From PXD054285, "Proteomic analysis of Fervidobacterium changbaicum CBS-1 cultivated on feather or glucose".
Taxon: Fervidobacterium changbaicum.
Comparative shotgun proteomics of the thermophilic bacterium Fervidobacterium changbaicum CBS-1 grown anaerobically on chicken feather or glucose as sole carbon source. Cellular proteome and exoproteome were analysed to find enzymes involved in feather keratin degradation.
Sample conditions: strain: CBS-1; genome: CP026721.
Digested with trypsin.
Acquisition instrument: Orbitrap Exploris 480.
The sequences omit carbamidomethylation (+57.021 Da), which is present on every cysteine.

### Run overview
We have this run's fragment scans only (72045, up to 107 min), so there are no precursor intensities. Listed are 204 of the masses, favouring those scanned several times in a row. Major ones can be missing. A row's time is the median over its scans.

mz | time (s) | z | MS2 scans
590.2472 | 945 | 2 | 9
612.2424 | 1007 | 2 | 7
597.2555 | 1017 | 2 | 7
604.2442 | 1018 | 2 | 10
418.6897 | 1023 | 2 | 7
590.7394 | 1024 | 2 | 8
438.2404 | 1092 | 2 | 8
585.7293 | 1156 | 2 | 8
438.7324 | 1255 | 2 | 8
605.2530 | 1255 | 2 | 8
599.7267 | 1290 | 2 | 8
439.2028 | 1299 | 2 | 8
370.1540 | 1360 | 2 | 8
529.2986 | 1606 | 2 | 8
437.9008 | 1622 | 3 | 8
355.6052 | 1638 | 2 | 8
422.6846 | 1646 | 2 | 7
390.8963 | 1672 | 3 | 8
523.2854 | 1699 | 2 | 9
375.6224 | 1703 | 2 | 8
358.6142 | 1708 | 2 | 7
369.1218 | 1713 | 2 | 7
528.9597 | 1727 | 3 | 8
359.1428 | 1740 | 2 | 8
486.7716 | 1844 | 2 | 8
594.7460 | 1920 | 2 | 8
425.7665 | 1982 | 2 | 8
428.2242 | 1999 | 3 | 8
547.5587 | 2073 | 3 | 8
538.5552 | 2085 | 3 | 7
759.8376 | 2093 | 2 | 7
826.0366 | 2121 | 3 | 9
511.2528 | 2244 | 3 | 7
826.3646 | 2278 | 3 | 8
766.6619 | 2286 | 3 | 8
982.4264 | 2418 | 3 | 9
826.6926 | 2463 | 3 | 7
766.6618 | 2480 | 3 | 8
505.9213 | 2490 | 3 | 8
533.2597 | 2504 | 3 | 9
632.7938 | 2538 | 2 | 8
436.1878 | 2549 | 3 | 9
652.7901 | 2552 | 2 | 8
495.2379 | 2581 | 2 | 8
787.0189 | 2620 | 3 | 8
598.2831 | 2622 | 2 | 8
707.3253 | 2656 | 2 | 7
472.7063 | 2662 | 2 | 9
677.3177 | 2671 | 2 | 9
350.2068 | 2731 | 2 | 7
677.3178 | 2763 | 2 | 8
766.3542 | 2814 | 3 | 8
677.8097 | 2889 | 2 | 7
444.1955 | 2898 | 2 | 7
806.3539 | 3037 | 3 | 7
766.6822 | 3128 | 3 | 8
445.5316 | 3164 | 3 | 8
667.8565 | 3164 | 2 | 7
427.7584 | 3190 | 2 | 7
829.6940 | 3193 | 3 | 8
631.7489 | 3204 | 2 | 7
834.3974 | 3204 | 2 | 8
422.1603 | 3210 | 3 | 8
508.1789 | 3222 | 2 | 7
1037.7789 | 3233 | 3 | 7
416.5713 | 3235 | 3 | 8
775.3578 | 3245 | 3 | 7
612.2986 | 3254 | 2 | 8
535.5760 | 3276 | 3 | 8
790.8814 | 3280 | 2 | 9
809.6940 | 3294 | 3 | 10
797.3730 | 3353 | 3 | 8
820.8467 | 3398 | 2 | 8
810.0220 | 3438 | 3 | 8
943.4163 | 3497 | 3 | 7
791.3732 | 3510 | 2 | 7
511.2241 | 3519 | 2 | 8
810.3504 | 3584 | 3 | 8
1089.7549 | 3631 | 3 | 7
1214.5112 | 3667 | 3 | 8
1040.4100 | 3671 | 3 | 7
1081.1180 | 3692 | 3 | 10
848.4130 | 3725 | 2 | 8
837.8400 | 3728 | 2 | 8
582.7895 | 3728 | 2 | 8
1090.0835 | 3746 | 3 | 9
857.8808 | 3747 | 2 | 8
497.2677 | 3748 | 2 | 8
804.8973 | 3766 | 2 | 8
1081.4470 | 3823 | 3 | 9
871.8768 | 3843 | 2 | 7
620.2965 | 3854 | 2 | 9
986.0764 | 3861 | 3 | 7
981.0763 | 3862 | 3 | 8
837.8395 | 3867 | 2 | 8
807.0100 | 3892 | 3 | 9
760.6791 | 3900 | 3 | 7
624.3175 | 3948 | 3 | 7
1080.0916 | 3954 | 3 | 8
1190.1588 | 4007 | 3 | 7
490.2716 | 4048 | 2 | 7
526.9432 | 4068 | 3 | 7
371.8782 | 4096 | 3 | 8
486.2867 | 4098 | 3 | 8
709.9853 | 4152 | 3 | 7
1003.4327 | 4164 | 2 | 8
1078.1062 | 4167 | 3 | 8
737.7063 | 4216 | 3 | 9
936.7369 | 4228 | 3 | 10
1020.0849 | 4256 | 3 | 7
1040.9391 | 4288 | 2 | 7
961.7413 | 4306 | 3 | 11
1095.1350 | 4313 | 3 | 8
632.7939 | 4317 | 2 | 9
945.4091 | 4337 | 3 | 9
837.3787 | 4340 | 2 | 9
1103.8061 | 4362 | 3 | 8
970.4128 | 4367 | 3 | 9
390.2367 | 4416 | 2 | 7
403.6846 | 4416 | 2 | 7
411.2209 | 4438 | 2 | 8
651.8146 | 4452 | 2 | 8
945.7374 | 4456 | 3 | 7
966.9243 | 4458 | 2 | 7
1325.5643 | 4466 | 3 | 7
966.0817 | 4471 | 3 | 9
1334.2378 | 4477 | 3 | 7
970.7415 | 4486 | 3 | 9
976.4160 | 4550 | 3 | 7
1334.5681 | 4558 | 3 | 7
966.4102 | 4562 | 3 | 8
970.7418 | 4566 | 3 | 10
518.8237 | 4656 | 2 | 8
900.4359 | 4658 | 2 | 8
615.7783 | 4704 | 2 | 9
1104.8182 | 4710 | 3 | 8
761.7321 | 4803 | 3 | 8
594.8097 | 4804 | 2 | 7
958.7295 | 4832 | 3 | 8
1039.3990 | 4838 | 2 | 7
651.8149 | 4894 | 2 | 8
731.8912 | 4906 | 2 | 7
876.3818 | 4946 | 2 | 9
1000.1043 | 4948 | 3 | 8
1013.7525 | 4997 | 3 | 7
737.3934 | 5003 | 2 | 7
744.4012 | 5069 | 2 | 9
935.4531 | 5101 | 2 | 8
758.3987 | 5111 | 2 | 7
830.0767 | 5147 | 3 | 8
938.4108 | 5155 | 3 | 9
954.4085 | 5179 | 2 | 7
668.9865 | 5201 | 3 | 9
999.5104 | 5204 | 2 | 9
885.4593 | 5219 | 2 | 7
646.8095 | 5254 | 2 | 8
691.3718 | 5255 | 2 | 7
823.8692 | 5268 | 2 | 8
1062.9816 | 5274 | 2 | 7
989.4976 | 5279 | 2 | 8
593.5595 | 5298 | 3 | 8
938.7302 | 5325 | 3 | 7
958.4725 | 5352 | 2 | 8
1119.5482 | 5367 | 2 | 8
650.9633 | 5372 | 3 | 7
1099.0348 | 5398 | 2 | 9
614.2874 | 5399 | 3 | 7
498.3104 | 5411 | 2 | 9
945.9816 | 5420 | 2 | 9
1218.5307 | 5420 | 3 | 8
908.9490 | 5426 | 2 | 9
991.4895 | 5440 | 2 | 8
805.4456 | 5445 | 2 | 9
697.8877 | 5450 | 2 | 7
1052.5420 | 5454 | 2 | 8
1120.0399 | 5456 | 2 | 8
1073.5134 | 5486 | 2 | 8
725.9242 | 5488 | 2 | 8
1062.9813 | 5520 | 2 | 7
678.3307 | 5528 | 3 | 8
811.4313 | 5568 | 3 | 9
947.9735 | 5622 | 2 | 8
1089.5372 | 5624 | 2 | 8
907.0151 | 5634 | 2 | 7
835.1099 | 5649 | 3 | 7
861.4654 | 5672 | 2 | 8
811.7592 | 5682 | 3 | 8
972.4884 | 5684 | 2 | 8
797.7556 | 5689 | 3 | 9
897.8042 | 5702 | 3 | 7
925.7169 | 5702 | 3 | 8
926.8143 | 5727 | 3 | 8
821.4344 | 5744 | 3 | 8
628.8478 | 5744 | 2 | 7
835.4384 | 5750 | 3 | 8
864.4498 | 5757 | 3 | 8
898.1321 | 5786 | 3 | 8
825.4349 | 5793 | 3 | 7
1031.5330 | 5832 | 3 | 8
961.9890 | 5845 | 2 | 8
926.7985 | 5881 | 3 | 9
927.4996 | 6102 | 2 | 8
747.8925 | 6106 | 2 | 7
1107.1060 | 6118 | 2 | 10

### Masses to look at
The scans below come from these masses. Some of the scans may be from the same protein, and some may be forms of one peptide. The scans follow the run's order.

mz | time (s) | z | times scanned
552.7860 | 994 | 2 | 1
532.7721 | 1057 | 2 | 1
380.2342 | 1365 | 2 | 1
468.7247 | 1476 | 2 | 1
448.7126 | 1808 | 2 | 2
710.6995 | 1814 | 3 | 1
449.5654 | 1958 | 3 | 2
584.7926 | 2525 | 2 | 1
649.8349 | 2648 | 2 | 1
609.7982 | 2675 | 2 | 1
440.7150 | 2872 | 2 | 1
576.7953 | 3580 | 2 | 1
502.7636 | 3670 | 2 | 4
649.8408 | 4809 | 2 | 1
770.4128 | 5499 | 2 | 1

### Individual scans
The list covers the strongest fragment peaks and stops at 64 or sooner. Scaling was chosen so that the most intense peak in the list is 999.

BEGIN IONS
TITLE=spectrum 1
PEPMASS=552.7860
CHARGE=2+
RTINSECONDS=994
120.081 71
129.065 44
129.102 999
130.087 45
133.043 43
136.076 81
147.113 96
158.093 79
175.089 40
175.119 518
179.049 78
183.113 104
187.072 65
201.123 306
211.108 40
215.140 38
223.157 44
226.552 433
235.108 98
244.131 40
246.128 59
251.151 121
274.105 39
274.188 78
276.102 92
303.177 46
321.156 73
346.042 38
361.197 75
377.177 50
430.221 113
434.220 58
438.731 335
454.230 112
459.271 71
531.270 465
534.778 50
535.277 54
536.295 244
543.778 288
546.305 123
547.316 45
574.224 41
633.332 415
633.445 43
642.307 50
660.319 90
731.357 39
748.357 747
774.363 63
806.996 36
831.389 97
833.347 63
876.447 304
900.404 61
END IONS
Fragment matches: 748.36 = y7; 175.12 = y1; 543.78 = p-18^2; 660.32 = b6; 158.09 = y1-17; 642.31 = b6-18; 303.18 = y2; 244.13 = b2; 731.36 = b7
Likeliest peptide: KDLSSEAAQR (confidence 99%)

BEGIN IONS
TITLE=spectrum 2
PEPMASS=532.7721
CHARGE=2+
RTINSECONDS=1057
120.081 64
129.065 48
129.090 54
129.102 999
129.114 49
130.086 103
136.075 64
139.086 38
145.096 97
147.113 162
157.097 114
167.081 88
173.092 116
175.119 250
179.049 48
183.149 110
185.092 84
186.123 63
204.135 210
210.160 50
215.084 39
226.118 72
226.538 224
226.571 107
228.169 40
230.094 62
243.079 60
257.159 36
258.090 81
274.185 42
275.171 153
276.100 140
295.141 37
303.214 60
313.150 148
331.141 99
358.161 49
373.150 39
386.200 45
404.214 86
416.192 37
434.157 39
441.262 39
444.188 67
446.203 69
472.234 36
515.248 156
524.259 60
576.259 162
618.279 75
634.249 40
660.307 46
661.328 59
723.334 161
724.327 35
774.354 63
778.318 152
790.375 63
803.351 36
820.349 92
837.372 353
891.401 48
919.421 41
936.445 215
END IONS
Fragment matches: 129.10 = y1-18; 837.37 = y8; 936.45 = y9; 204.14 = y2; 147.11 = y1; 576.26 = y6; 723.33 = y7; 275.17 = y3; 130.09 = y1-17; 820.35 = y8-17; 404.21 = y4; 120.08 = Imm-F; 186.12 = y2-18; 790.38 = b7; 524.26 = p-17^2; 661.33 = b6; 210.16 = b2-18; 386.20 = y4-18; 919.42 = y9-17; 228.17 = b2; 257.16 = y3-18
Likeliest peptide: KVNFGDEAGK (confidence 99%)

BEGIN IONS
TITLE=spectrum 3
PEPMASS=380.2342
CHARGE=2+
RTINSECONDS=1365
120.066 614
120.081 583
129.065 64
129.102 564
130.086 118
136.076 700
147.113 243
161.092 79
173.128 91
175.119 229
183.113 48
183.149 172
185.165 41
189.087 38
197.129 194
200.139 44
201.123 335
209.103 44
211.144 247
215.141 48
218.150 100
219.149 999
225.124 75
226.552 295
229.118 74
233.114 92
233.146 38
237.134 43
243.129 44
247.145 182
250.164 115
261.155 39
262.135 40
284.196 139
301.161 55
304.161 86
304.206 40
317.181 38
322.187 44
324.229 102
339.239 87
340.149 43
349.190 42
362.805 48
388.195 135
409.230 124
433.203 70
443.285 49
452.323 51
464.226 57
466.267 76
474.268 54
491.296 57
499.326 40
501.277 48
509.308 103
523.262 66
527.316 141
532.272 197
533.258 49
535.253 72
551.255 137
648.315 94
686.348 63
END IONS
Fragment matches: none
Likeliest peptide: not identified

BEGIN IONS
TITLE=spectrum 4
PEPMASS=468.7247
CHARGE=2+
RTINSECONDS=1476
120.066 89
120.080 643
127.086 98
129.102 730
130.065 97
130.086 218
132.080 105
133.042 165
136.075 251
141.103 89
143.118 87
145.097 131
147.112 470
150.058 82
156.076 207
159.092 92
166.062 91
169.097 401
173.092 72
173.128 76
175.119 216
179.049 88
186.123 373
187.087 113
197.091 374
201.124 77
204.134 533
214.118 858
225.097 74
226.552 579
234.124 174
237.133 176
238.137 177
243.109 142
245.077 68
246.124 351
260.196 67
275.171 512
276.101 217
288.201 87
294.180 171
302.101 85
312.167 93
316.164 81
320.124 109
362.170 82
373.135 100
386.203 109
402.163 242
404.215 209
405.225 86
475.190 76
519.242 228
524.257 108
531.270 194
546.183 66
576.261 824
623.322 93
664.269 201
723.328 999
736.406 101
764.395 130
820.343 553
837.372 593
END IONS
Against scan 2, the neutral mass is about 128.09 Da lighter. Shared peaks include scan 2's y1, y2, y3, y4, y6, y7 and y8.
Fragment matches: 723.33 = y7; 214.12 = b2; 576.26 = y6; 129.10 = y1-18; 120.08 = Imm-F; 837.37 = y8; 820.34 = y8-17; 204.13 = y2; 275.17 = y3; 147.11 = y1; 197.09 = b2-17; 186.12 = a2; 519.24 = y5; 130.09 = y1-17; 404.22 = y4; 386.20 = y4-18; 320.12 = int(FGD); 373.14 = int(GDEA); 302.10 = int(GDE); 362.17 = y7^2; 245.08 = int(DE)
Likeliest peptide: VNFGDEAGK (confidence 99%)

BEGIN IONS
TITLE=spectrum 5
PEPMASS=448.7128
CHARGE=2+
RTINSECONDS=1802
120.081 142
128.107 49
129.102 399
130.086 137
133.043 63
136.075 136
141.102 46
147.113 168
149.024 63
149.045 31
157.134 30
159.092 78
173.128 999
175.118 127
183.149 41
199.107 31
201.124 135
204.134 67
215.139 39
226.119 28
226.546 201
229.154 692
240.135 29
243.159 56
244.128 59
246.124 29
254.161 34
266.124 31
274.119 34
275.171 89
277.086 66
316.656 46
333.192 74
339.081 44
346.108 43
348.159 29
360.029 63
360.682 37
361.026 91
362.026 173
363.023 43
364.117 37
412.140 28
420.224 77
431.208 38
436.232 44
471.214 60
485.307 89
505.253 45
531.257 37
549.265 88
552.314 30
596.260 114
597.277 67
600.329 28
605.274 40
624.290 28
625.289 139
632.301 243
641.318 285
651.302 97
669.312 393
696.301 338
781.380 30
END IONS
Fragment matches: 173.13 = a2; 129.10 = y1-18; 696.30 = y5; 632.30 = y5-64; 147.11 = y1; 130.09 = y1-17; 201.12 = b2; 549.27 = y4; 159.09 = Imm-W; 420.22 = y3; 333.19 = y2; 346.11 = int(M[+15.9949]ES-18); 531.26 = y4-18; 364.12 = int(M[+15.9949]ES); 348.16 = b3
Likeliest peptide: SIM[+15.9949]ESWK (confidence 99%)

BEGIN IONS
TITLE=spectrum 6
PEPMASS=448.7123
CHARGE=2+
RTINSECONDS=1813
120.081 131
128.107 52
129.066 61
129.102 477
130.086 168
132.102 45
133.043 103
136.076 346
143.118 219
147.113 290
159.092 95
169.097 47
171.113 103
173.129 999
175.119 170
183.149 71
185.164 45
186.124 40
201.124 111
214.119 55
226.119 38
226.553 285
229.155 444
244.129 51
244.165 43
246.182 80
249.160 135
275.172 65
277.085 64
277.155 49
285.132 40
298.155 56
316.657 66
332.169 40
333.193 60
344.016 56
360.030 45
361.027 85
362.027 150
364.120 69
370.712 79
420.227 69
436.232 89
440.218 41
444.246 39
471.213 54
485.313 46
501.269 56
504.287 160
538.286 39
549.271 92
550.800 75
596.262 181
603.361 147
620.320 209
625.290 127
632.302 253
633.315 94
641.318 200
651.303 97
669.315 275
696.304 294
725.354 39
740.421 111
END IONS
The same precursor as scan 5 and at about the same time. Shared peaks include scan 5's b2, y1, y2, y3, y4 and y5.
Fragment matches: 173.13 = a2; 129.10 = y1-18; 696.30 = y5; 147.11 = y1; 632.30 = y5-64; 130.09 = y1-17; 201.12 = b2; 159.09 = Imm-W; 549.27 = y4; 420.23 = y3; 364.12 = int(M[+15.9949]ES); 333.19 = y2
Likeliest peptide: SIM[+15.9949]ESWK (confidence 99%)

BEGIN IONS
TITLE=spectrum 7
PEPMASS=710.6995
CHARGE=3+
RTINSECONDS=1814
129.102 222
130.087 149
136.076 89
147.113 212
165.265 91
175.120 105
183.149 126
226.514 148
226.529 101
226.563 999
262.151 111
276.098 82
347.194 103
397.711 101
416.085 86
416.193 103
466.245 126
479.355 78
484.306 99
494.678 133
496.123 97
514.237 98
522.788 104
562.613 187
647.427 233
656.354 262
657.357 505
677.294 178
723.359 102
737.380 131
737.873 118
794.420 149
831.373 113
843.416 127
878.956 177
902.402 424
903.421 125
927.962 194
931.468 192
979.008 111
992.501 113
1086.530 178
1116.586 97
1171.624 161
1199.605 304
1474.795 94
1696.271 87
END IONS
Fragment matches: 657.36 = y6; 902.40 = b8; 1199.61 = b11; 129.10 = y1-18; 147.11 = y1; 927.96 = b17^2; 931.47 = y8; 1086.53 = b10; 677.29 = b5; 1171.62 = a11; 130.09 = y1-17; 794.42 = y7; 737.38 = b13^2; 466.25 = y8^2; 831.37 = b7; 992.50 = b18^2; 522.79 = y9^2; 416.19 = b7^2; 347.19 = y3; 397.71 = y7^2; 514.24 = b4; 136.08 = Imm-Y
Likeliest peptide: RDQNYPGAIAIHHPNVAEK (confidence 99%)

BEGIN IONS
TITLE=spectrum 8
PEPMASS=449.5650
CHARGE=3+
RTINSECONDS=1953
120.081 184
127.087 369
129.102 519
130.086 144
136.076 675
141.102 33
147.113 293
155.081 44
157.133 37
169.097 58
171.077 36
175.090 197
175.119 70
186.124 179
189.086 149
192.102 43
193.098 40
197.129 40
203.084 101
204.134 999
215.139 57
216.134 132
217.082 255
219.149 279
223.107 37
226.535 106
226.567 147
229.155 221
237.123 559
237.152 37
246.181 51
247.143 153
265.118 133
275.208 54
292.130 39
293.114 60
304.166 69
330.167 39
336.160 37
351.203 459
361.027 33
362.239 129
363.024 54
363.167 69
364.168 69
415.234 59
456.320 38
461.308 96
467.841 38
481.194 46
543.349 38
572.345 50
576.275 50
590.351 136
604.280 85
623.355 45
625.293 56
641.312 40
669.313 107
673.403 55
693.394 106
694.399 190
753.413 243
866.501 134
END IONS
Fragment matches: 136.08 = Imm-Y; 237.12 = a2; 129.10 = y1-18; 147.11 = y1; 753.41 = y6; 130.09 = y1-17; 590.35 = y5; 866.50 = y7; 265.12 = b2; 362.24 = y3; 461.31 = y4; 275.21 = y2; 572.35 = y5-18; 481.19 = b4; 330.17 = int(SEI)
Likeliest peptide: TYSEIYEVSKK (confidence 99%)

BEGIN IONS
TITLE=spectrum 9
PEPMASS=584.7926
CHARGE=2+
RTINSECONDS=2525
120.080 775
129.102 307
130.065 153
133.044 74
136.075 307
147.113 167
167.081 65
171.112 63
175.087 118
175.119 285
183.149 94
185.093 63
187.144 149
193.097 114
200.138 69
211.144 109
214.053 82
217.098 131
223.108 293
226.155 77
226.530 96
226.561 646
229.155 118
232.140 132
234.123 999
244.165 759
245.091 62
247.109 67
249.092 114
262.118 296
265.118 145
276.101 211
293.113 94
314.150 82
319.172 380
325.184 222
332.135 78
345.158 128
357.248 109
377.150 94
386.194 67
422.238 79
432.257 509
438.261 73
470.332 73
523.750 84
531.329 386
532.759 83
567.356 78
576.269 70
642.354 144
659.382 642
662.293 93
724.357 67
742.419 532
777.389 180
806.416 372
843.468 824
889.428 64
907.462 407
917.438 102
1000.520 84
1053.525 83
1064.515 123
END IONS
Fragment matches: 234.12 = a2; 843.47 = y8-64; 120.08 = Imm-F; 659.38 = y6; 742.42 = y7-64; 432.26 = y4; 907.46 = y8; 531.33 = y5; 319.17 = y3; 806.42 = y7; 262.12 = b2; 175.12 = y1; 276.10 = int(M[+15.9949]Q); 642.35 = y6-17; 232.14 = y2; 345.16 = b3-18; 249.09 = int(TM[+15.9949]); 377.15 = int(TM[+15.9949]Q); 245.09 = b2-17
Likeliest peptide: NFTM[+15.9949]QVISGR (confidence 99%)

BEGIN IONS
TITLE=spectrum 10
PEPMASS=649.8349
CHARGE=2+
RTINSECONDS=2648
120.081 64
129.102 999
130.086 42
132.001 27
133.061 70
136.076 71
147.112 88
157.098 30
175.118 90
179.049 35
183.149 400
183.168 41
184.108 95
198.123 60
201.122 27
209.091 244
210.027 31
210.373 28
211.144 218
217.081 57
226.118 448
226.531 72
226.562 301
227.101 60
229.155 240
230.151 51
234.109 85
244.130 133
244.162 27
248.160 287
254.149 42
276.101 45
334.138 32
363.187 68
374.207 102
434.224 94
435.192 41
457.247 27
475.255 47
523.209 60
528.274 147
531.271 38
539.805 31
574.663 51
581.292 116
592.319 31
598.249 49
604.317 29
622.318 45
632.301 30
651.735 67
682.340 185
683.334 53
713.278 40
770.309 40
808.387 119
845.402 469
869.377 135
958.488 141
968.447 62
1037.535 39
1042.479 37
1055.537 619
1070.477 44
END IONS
Fragment matches: 129.10 = y1-18; 1055.54 = y9; 845.40 = y7; 226.12 = b2-18; 183.15 = int(PI-28); 248.16 = y2; 211.14 = int(PI); 682.34 = y6; 528.27 = y9^2; 958.49 = y8; 244.13 = b2; 581.29 = y5; 374.21 = int(PIY); 434.22 = y4; 147.11 = y1; 136.08 = Imm-Y; 363.19 = y3; 120.08 = Imm-F; 227.10 = b2-17; 217.08 = int(DT); 230.15 = y2-18; 475.26 = int(PIYT); 622.32 = int(PIYTF); 130.09 = y1-17; 1037.54 = y9-18; 334.14 = int(FAD); 592.32 = y10^2
Likeliest peptide: DKPIYTFADTK (confidence 99%)

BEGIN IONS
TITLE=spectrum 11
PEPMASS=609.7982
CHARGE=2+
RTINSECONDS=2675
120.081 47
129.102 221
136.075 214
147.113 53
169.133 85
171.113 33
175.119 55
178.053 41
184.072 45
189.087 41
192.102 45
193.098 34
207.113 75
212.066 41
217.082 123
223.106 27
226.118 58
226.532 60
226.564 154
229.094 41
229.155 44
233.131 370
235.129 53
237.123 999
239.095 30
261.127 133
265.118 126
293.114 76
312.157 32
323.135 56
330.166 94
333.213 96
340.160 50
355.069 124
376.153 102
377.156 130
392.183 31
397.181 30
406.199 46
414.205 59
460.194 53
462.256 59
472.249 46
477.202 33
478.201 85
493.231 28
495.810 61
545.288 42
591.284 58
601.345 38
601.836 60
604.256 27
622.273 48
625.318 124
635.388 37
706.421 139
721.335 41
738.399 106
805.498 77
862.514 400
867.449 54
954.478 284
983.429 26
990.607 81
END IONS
Against scan 8, this peptide measures about 128.09 Da lighter. Shared peaks include that scan's b2 and y1. Moved by the same mass: that scan's y4 to 333.21 (y3 here), y5 to 462.26 (y4 here), y6 to 625.32 (y5 here), y7 to 738.40 (y6 here).
Fragment matches: 237.12 = a2; 954.48 = y8; 129.10 = y1-18; 136.08 = Imm-Y; 265.12 = b2; 625.32 = y5; 738.40 = y6; 333.21 = y3; 330.17 = int(SEI); 462.26 = y4; 867.45 = y7; 147.11 = y1; 406.20 = int(EIY); 312.16 = int(SEI-18); 392.18 = int(YEV); 493.23 = int(YSEI)
Likeliest peptide: TYSEIYEVSK (confidence 99%)

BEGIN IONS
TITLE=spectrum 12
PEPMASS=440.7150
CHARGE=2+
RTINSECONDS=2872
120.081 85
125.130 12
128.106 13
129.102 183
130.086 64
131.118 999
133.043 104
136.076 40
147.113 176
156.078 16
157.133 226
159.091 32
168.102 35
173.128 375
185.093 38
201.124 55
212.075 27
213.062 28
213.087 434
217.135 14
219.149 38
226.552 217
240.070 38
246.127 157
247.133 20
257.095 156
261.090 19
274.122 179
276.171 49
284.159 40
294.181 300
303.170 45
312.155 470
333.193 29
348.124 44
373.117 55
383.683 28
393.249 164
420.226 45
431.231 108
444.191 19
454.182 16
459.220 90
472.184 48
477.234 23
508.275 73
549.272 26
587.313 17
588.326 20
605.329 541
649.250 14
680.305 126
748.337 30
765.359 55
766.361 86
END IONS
Against scan 6, the neutral mass is about 15.99 Da lighter. Recurring here: scan 6's b2, y1, y2, y3 and y4. Shifted by that mass: that scan's y5 to 680.31.
Fragment matches: 173.13 = a2; 129.10 = y1-18; 147.11 = y1; 680.31 = y5; 130.09 = y1-17; 201.12 = b2; 420.23 = y3; 159.09 = Imm-W; 333.19 = y2; 549.27 = y4
Likeliest peptide: SIMESWK (confidence 90%)

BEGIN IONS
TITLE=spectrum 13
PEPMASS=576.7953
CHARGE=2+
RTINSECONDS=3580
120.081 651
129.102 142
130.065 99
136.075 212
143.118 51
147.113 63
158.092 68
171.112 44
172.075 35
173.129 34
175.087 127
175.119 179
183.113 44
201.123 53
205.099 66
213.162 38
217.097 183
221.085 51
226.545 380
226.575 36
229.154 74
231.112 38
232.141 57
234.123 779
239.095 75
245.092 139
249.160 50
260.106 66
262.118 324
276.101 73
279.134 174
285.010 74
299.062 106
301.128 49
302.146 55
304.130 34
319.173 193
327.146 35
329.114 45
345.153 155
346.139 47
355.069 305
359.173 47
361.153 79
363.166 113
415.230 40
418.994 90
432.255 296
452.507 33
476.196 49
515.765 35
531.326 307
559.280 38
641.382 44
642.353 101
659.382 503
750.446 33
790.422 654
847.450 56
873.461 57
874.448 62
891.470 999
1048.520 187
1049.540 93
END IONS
Against scan 9, the neutral mass is about 15.99 Da lighter. Recurring here: that scan's b2, y1, y2, y3, y4, y5 and y6. Moved by the same mass: scan 9's y7 to 790.42, y8 to 891.47.
Fragment matches: 891.47 = y8; 234.12 = a2; 790.42 = y7; 120.08 = Imm-F; 659.38 = y6; 262.12 = b2; 531.33 = y5; 432.26 = y4; 319.17 = y3; 175.12 = y1; 345.15 = b3-18; 245.09 = b2-17; 363.17 = b3; 642.35 = y6-17; 361.15 = int(TMQ); 158.09 = y1-17; 260.11 = int(MQ); 874.45 = y8-17; 873.46 = y8-18; 232.14 = y2; 302.15 = y3-17; 201.12 = int(IS); 476.20 = b4-18; 359.17 = int(MQV); 346.14 = b3-17; 183.11 = int(IS-18); 415.23 = y4-17; 213.16 = int(VI); 173.13 = int(IS-28)
Likeliest peptide: NFTMQVISGR (confidence 99%)

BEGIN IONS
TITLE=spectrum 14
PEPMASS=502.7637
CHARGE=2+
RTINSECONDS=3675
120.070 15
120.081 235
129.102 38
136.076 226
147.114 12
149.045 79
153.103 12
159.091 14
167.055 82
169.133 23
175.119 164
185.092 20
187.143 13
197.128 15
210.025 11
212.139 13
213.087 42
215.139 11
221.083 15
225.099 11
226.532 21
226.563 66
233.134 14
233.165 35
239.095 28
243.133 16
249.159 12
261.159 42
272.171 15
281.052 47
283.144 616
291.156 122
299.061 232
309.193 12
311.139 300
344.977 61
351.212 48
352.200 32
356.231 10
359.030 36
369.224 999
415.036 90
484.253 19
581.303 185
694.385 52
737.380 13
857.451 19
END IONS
Fragment matches: 369.22 = y3; 283.14 = a2; 311.14 = b2; 120.08 = Imm-F; 136.08 = Imm-Y; 581.30 = y5; 175.12 = y1; 291.16 = y5^2; 694.39 = y6; 351.21 = y3-18; 213.09 = int(PD); 352.20 = y3-17; 185.09 = int(PD-28); 484.25 = y4; 857.45 = y7; 272.17 = y2
Likeliest peptide: FYIPDPPR (confidence 99%)

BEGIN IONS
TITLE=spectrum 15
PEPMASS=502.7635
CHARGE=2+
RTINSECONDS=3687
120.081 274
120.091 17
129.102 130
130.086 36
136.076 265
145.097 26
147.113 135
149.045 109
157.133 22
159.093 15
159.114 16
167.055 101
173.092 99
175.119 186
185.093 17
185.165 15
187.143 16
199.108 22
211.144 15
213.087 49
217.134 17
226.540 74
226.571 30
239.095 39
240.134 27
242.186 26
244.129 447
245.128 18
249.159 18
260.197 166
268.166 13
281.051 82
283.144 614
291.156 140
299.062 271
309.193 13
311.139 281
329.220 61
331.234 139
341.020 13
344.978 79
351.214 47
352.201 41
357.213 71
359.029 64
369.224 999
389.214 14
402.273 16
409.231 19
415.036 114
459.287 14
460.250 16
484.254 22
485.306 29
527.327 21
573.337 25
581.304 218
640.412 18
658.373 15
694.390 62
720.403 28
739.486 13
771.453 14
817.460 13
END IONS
Same precursor as scan 14 and at about the same time. Recurring here: that scan's b2, y1, y3, y4, y5, y5^2 and y6.
Fragment matches: 369.22 = y3; 283.14 = a2; 311.14 = b2; 120.08 = Imm-F; 136.08 = Imm-Y; 581.30 = y5; 175.12 = y1; 291.16 = y5^2; 694.39 = y6; 213.09 = int(PD); 351.21 = y3-18; 352.20 = y3-17; 484.25 = y4; 185.09 = int(PD-28); 211.14 = int(IP)
Likeliest peptide: FYIPDPPR (confidence 99%)

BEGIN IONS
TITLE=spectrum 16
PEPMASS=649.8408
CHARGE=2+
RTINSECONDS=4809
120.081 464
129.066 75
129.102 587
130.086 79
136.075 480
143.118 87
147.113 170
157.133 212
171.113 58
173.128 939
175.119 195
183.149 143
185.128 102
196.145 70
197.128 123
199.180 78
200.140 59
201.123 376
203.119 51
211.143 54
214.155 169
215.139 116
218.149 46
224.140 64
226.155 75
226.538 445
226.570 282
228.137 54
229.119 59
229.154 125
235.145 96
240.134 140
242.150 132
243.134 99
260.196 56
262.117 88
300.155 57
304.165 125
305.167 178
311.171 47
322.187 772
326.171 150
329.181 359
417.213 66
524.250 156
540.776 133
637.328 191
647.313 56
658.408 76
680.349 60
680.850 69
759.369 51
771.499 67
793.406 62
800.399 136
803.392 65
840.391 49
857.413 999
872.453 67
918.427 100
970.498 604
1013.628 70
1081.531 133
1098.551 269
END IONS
Fragment matches: 857.41 = y7; 173.13 = a2; 322.19 = y2; 970.50 = y8; 136.08 = Imm-Y; 120.08 = Imm-F; 201.12 = b2; 329.18 = b3; 1098.55 = y9; 175.12 = y1; 637.33 = y5; 214.16 = int(IQ-28); 524.25 = y4; 800.40 = y6; 1081.53 = y9-17; 540.78 = y9-18^2; 242.15 = int(IQ); 143.12 = int(IG-28); 171.11 = int(IG); 840.39 = y7-17; 311.17 = b3-18
Likeliest peptide: SIQIGYLSDFR (confidence 99%)

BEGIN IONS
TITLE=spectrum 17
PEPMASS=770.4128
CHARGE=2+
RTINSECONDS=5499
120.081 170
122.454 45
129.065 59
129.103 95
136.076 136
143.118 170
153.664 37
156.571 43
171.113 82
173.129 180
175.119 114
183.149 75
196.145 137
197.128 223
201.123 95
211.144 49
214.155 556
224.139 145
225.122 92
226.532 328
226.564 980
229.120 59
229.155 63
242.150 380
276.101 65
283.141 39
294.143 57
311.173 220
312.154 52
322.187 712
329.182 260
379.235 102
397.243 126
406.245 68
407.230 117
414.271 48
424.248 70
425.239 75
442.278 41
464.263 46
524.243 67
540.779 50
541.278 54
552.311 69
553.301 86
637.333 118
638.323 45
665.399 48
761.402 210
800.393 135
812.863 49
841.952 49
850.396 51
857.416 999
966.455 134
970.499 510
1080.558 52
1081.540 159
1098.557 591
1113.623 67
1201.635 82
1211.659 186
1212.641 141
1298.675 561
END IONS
Compared with scan 16, the neutral mass is about 241.14 Da heavier. Recurring here: scan 16's y1, y2, y4, y5, y6, y7, y8 and y9.
Fragment matches: 857.42 = y7; 322.19 = y2; 1098.56 = y9; 1298.68 = y11; 214.16 = a2; 970.50 = y8; 242.15 = b2; 329.18 = b3; 311.17 = b3-18; 761.40 = p-18^2; 173.13 = int(LS-28); 143.12 = int(IG-28); 120.08 = Imm-F; 1081.54 = y9-17; 224.14 = b2-18; 136.08 = Imm-Y; 800.39 = y6; 637.33 = y5; 175.12 = y1; 201.12 = int(LS); 225.12 = b2-17; 553.30 = b5-17; 171.11 = int(IG); 425.24 = b4-17; 552.31 = b5-18; 524.24 = y4; 541.28 = y9-18^2 13C; 312.15 = b3-17; 540.78 = y9-18^2; 665.40 = b6-18
Likeliest peptide: QLSIQIGYLSDFR (confidence 99%)

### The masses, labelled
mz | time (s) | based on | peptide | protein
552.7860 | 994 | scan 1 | KDLSSEAAQR | Protease 1 (P15636) of Achromobacter lyticus, a contaminant
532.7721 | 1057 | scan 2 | KVNFGDEAGK | Sugar ABC transporter substrate-binding protein (A0ABX5QSM0)
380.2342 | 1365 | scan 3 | unknown | -
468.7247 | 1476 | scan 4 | VNFGDEAGK | Sugar ABC transporter substrate-binding protein (A0ABX5QSM0)
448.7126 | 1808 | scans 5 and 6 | SIM[+15.9949]ESWK | Sugar ABC transporter substrate-binding protein (A0ABX5QSM0)
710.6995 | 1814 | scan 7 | RDQNYPGAIAIHHPNVAEK | Protease 1 (P15636) of Achromobacter lyticus, a contaminant
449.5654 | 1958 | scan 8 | TYSEIYEVSKK | Sugar ABC transporter substrate-binding protein (A0ABX5QSM0)
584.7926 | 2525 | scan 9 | NFTM[+15.9949]QVISGR | Sugar ABC transporter substrate-binding protein (A0ABX5QSM0)
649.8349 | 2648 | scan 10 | DKPIYTFADTK | Sugar ABC transporter substrate-binding protein (A0ABX5QSM0)
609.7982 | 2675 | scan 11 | TYSEIYEVSK | Sugar ABC transporter substrate-binding protein (A0ABX5QSM0)
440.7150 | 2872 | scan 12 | SIMESWK | Sugar ABC transporter substrate-binding protein (A0ABX5QSM0)
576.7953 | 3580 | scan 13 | NFTMQVISGR | Sugar ABC transporter substrate-binding protein (A0ABX5QSM0)
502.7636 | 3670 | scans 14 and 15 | FYIPDPPR | Outer membrane protein beta-barrel domain-containing protein (A0ABX5QT00)
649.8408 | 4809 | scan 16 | SIQIGYLSDFR | Outer membrane protein beta-barrel domain-containing protein (A0ABX5QT00)
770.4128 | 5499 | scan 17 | QLSIQIGYLSDFR | Outer membrane protein beta-barrel domain-containing protein (A0ABX5QT00)

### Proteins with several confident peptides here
- Scans 1 and 7: 2 peptides of Protease 1 (P15636, Achromobacter lyticus), a common contaminant. These scans cover residues 342-360 and 638-647 of its 653 residues.
- Scans 2, 4, 5, 6, 8, 9, 10, 11, 12 and 13: 7 peptides of Sugar ABC transporter substrate-binding protein (CBS1_06375, A0ABX5QSM0). These scans cover residues 118-124, 159-169, 176-185, 214-223 and 290-300 of its 416 residues.
- Scans 14, 15, 16 and 17: 3 peptides of Outer membrane protein beta-barrel domain-containing protein (CBS1_07885, A0ABX5QT00). These scans cover residues 109-121 and 136-143 of its 172 residues.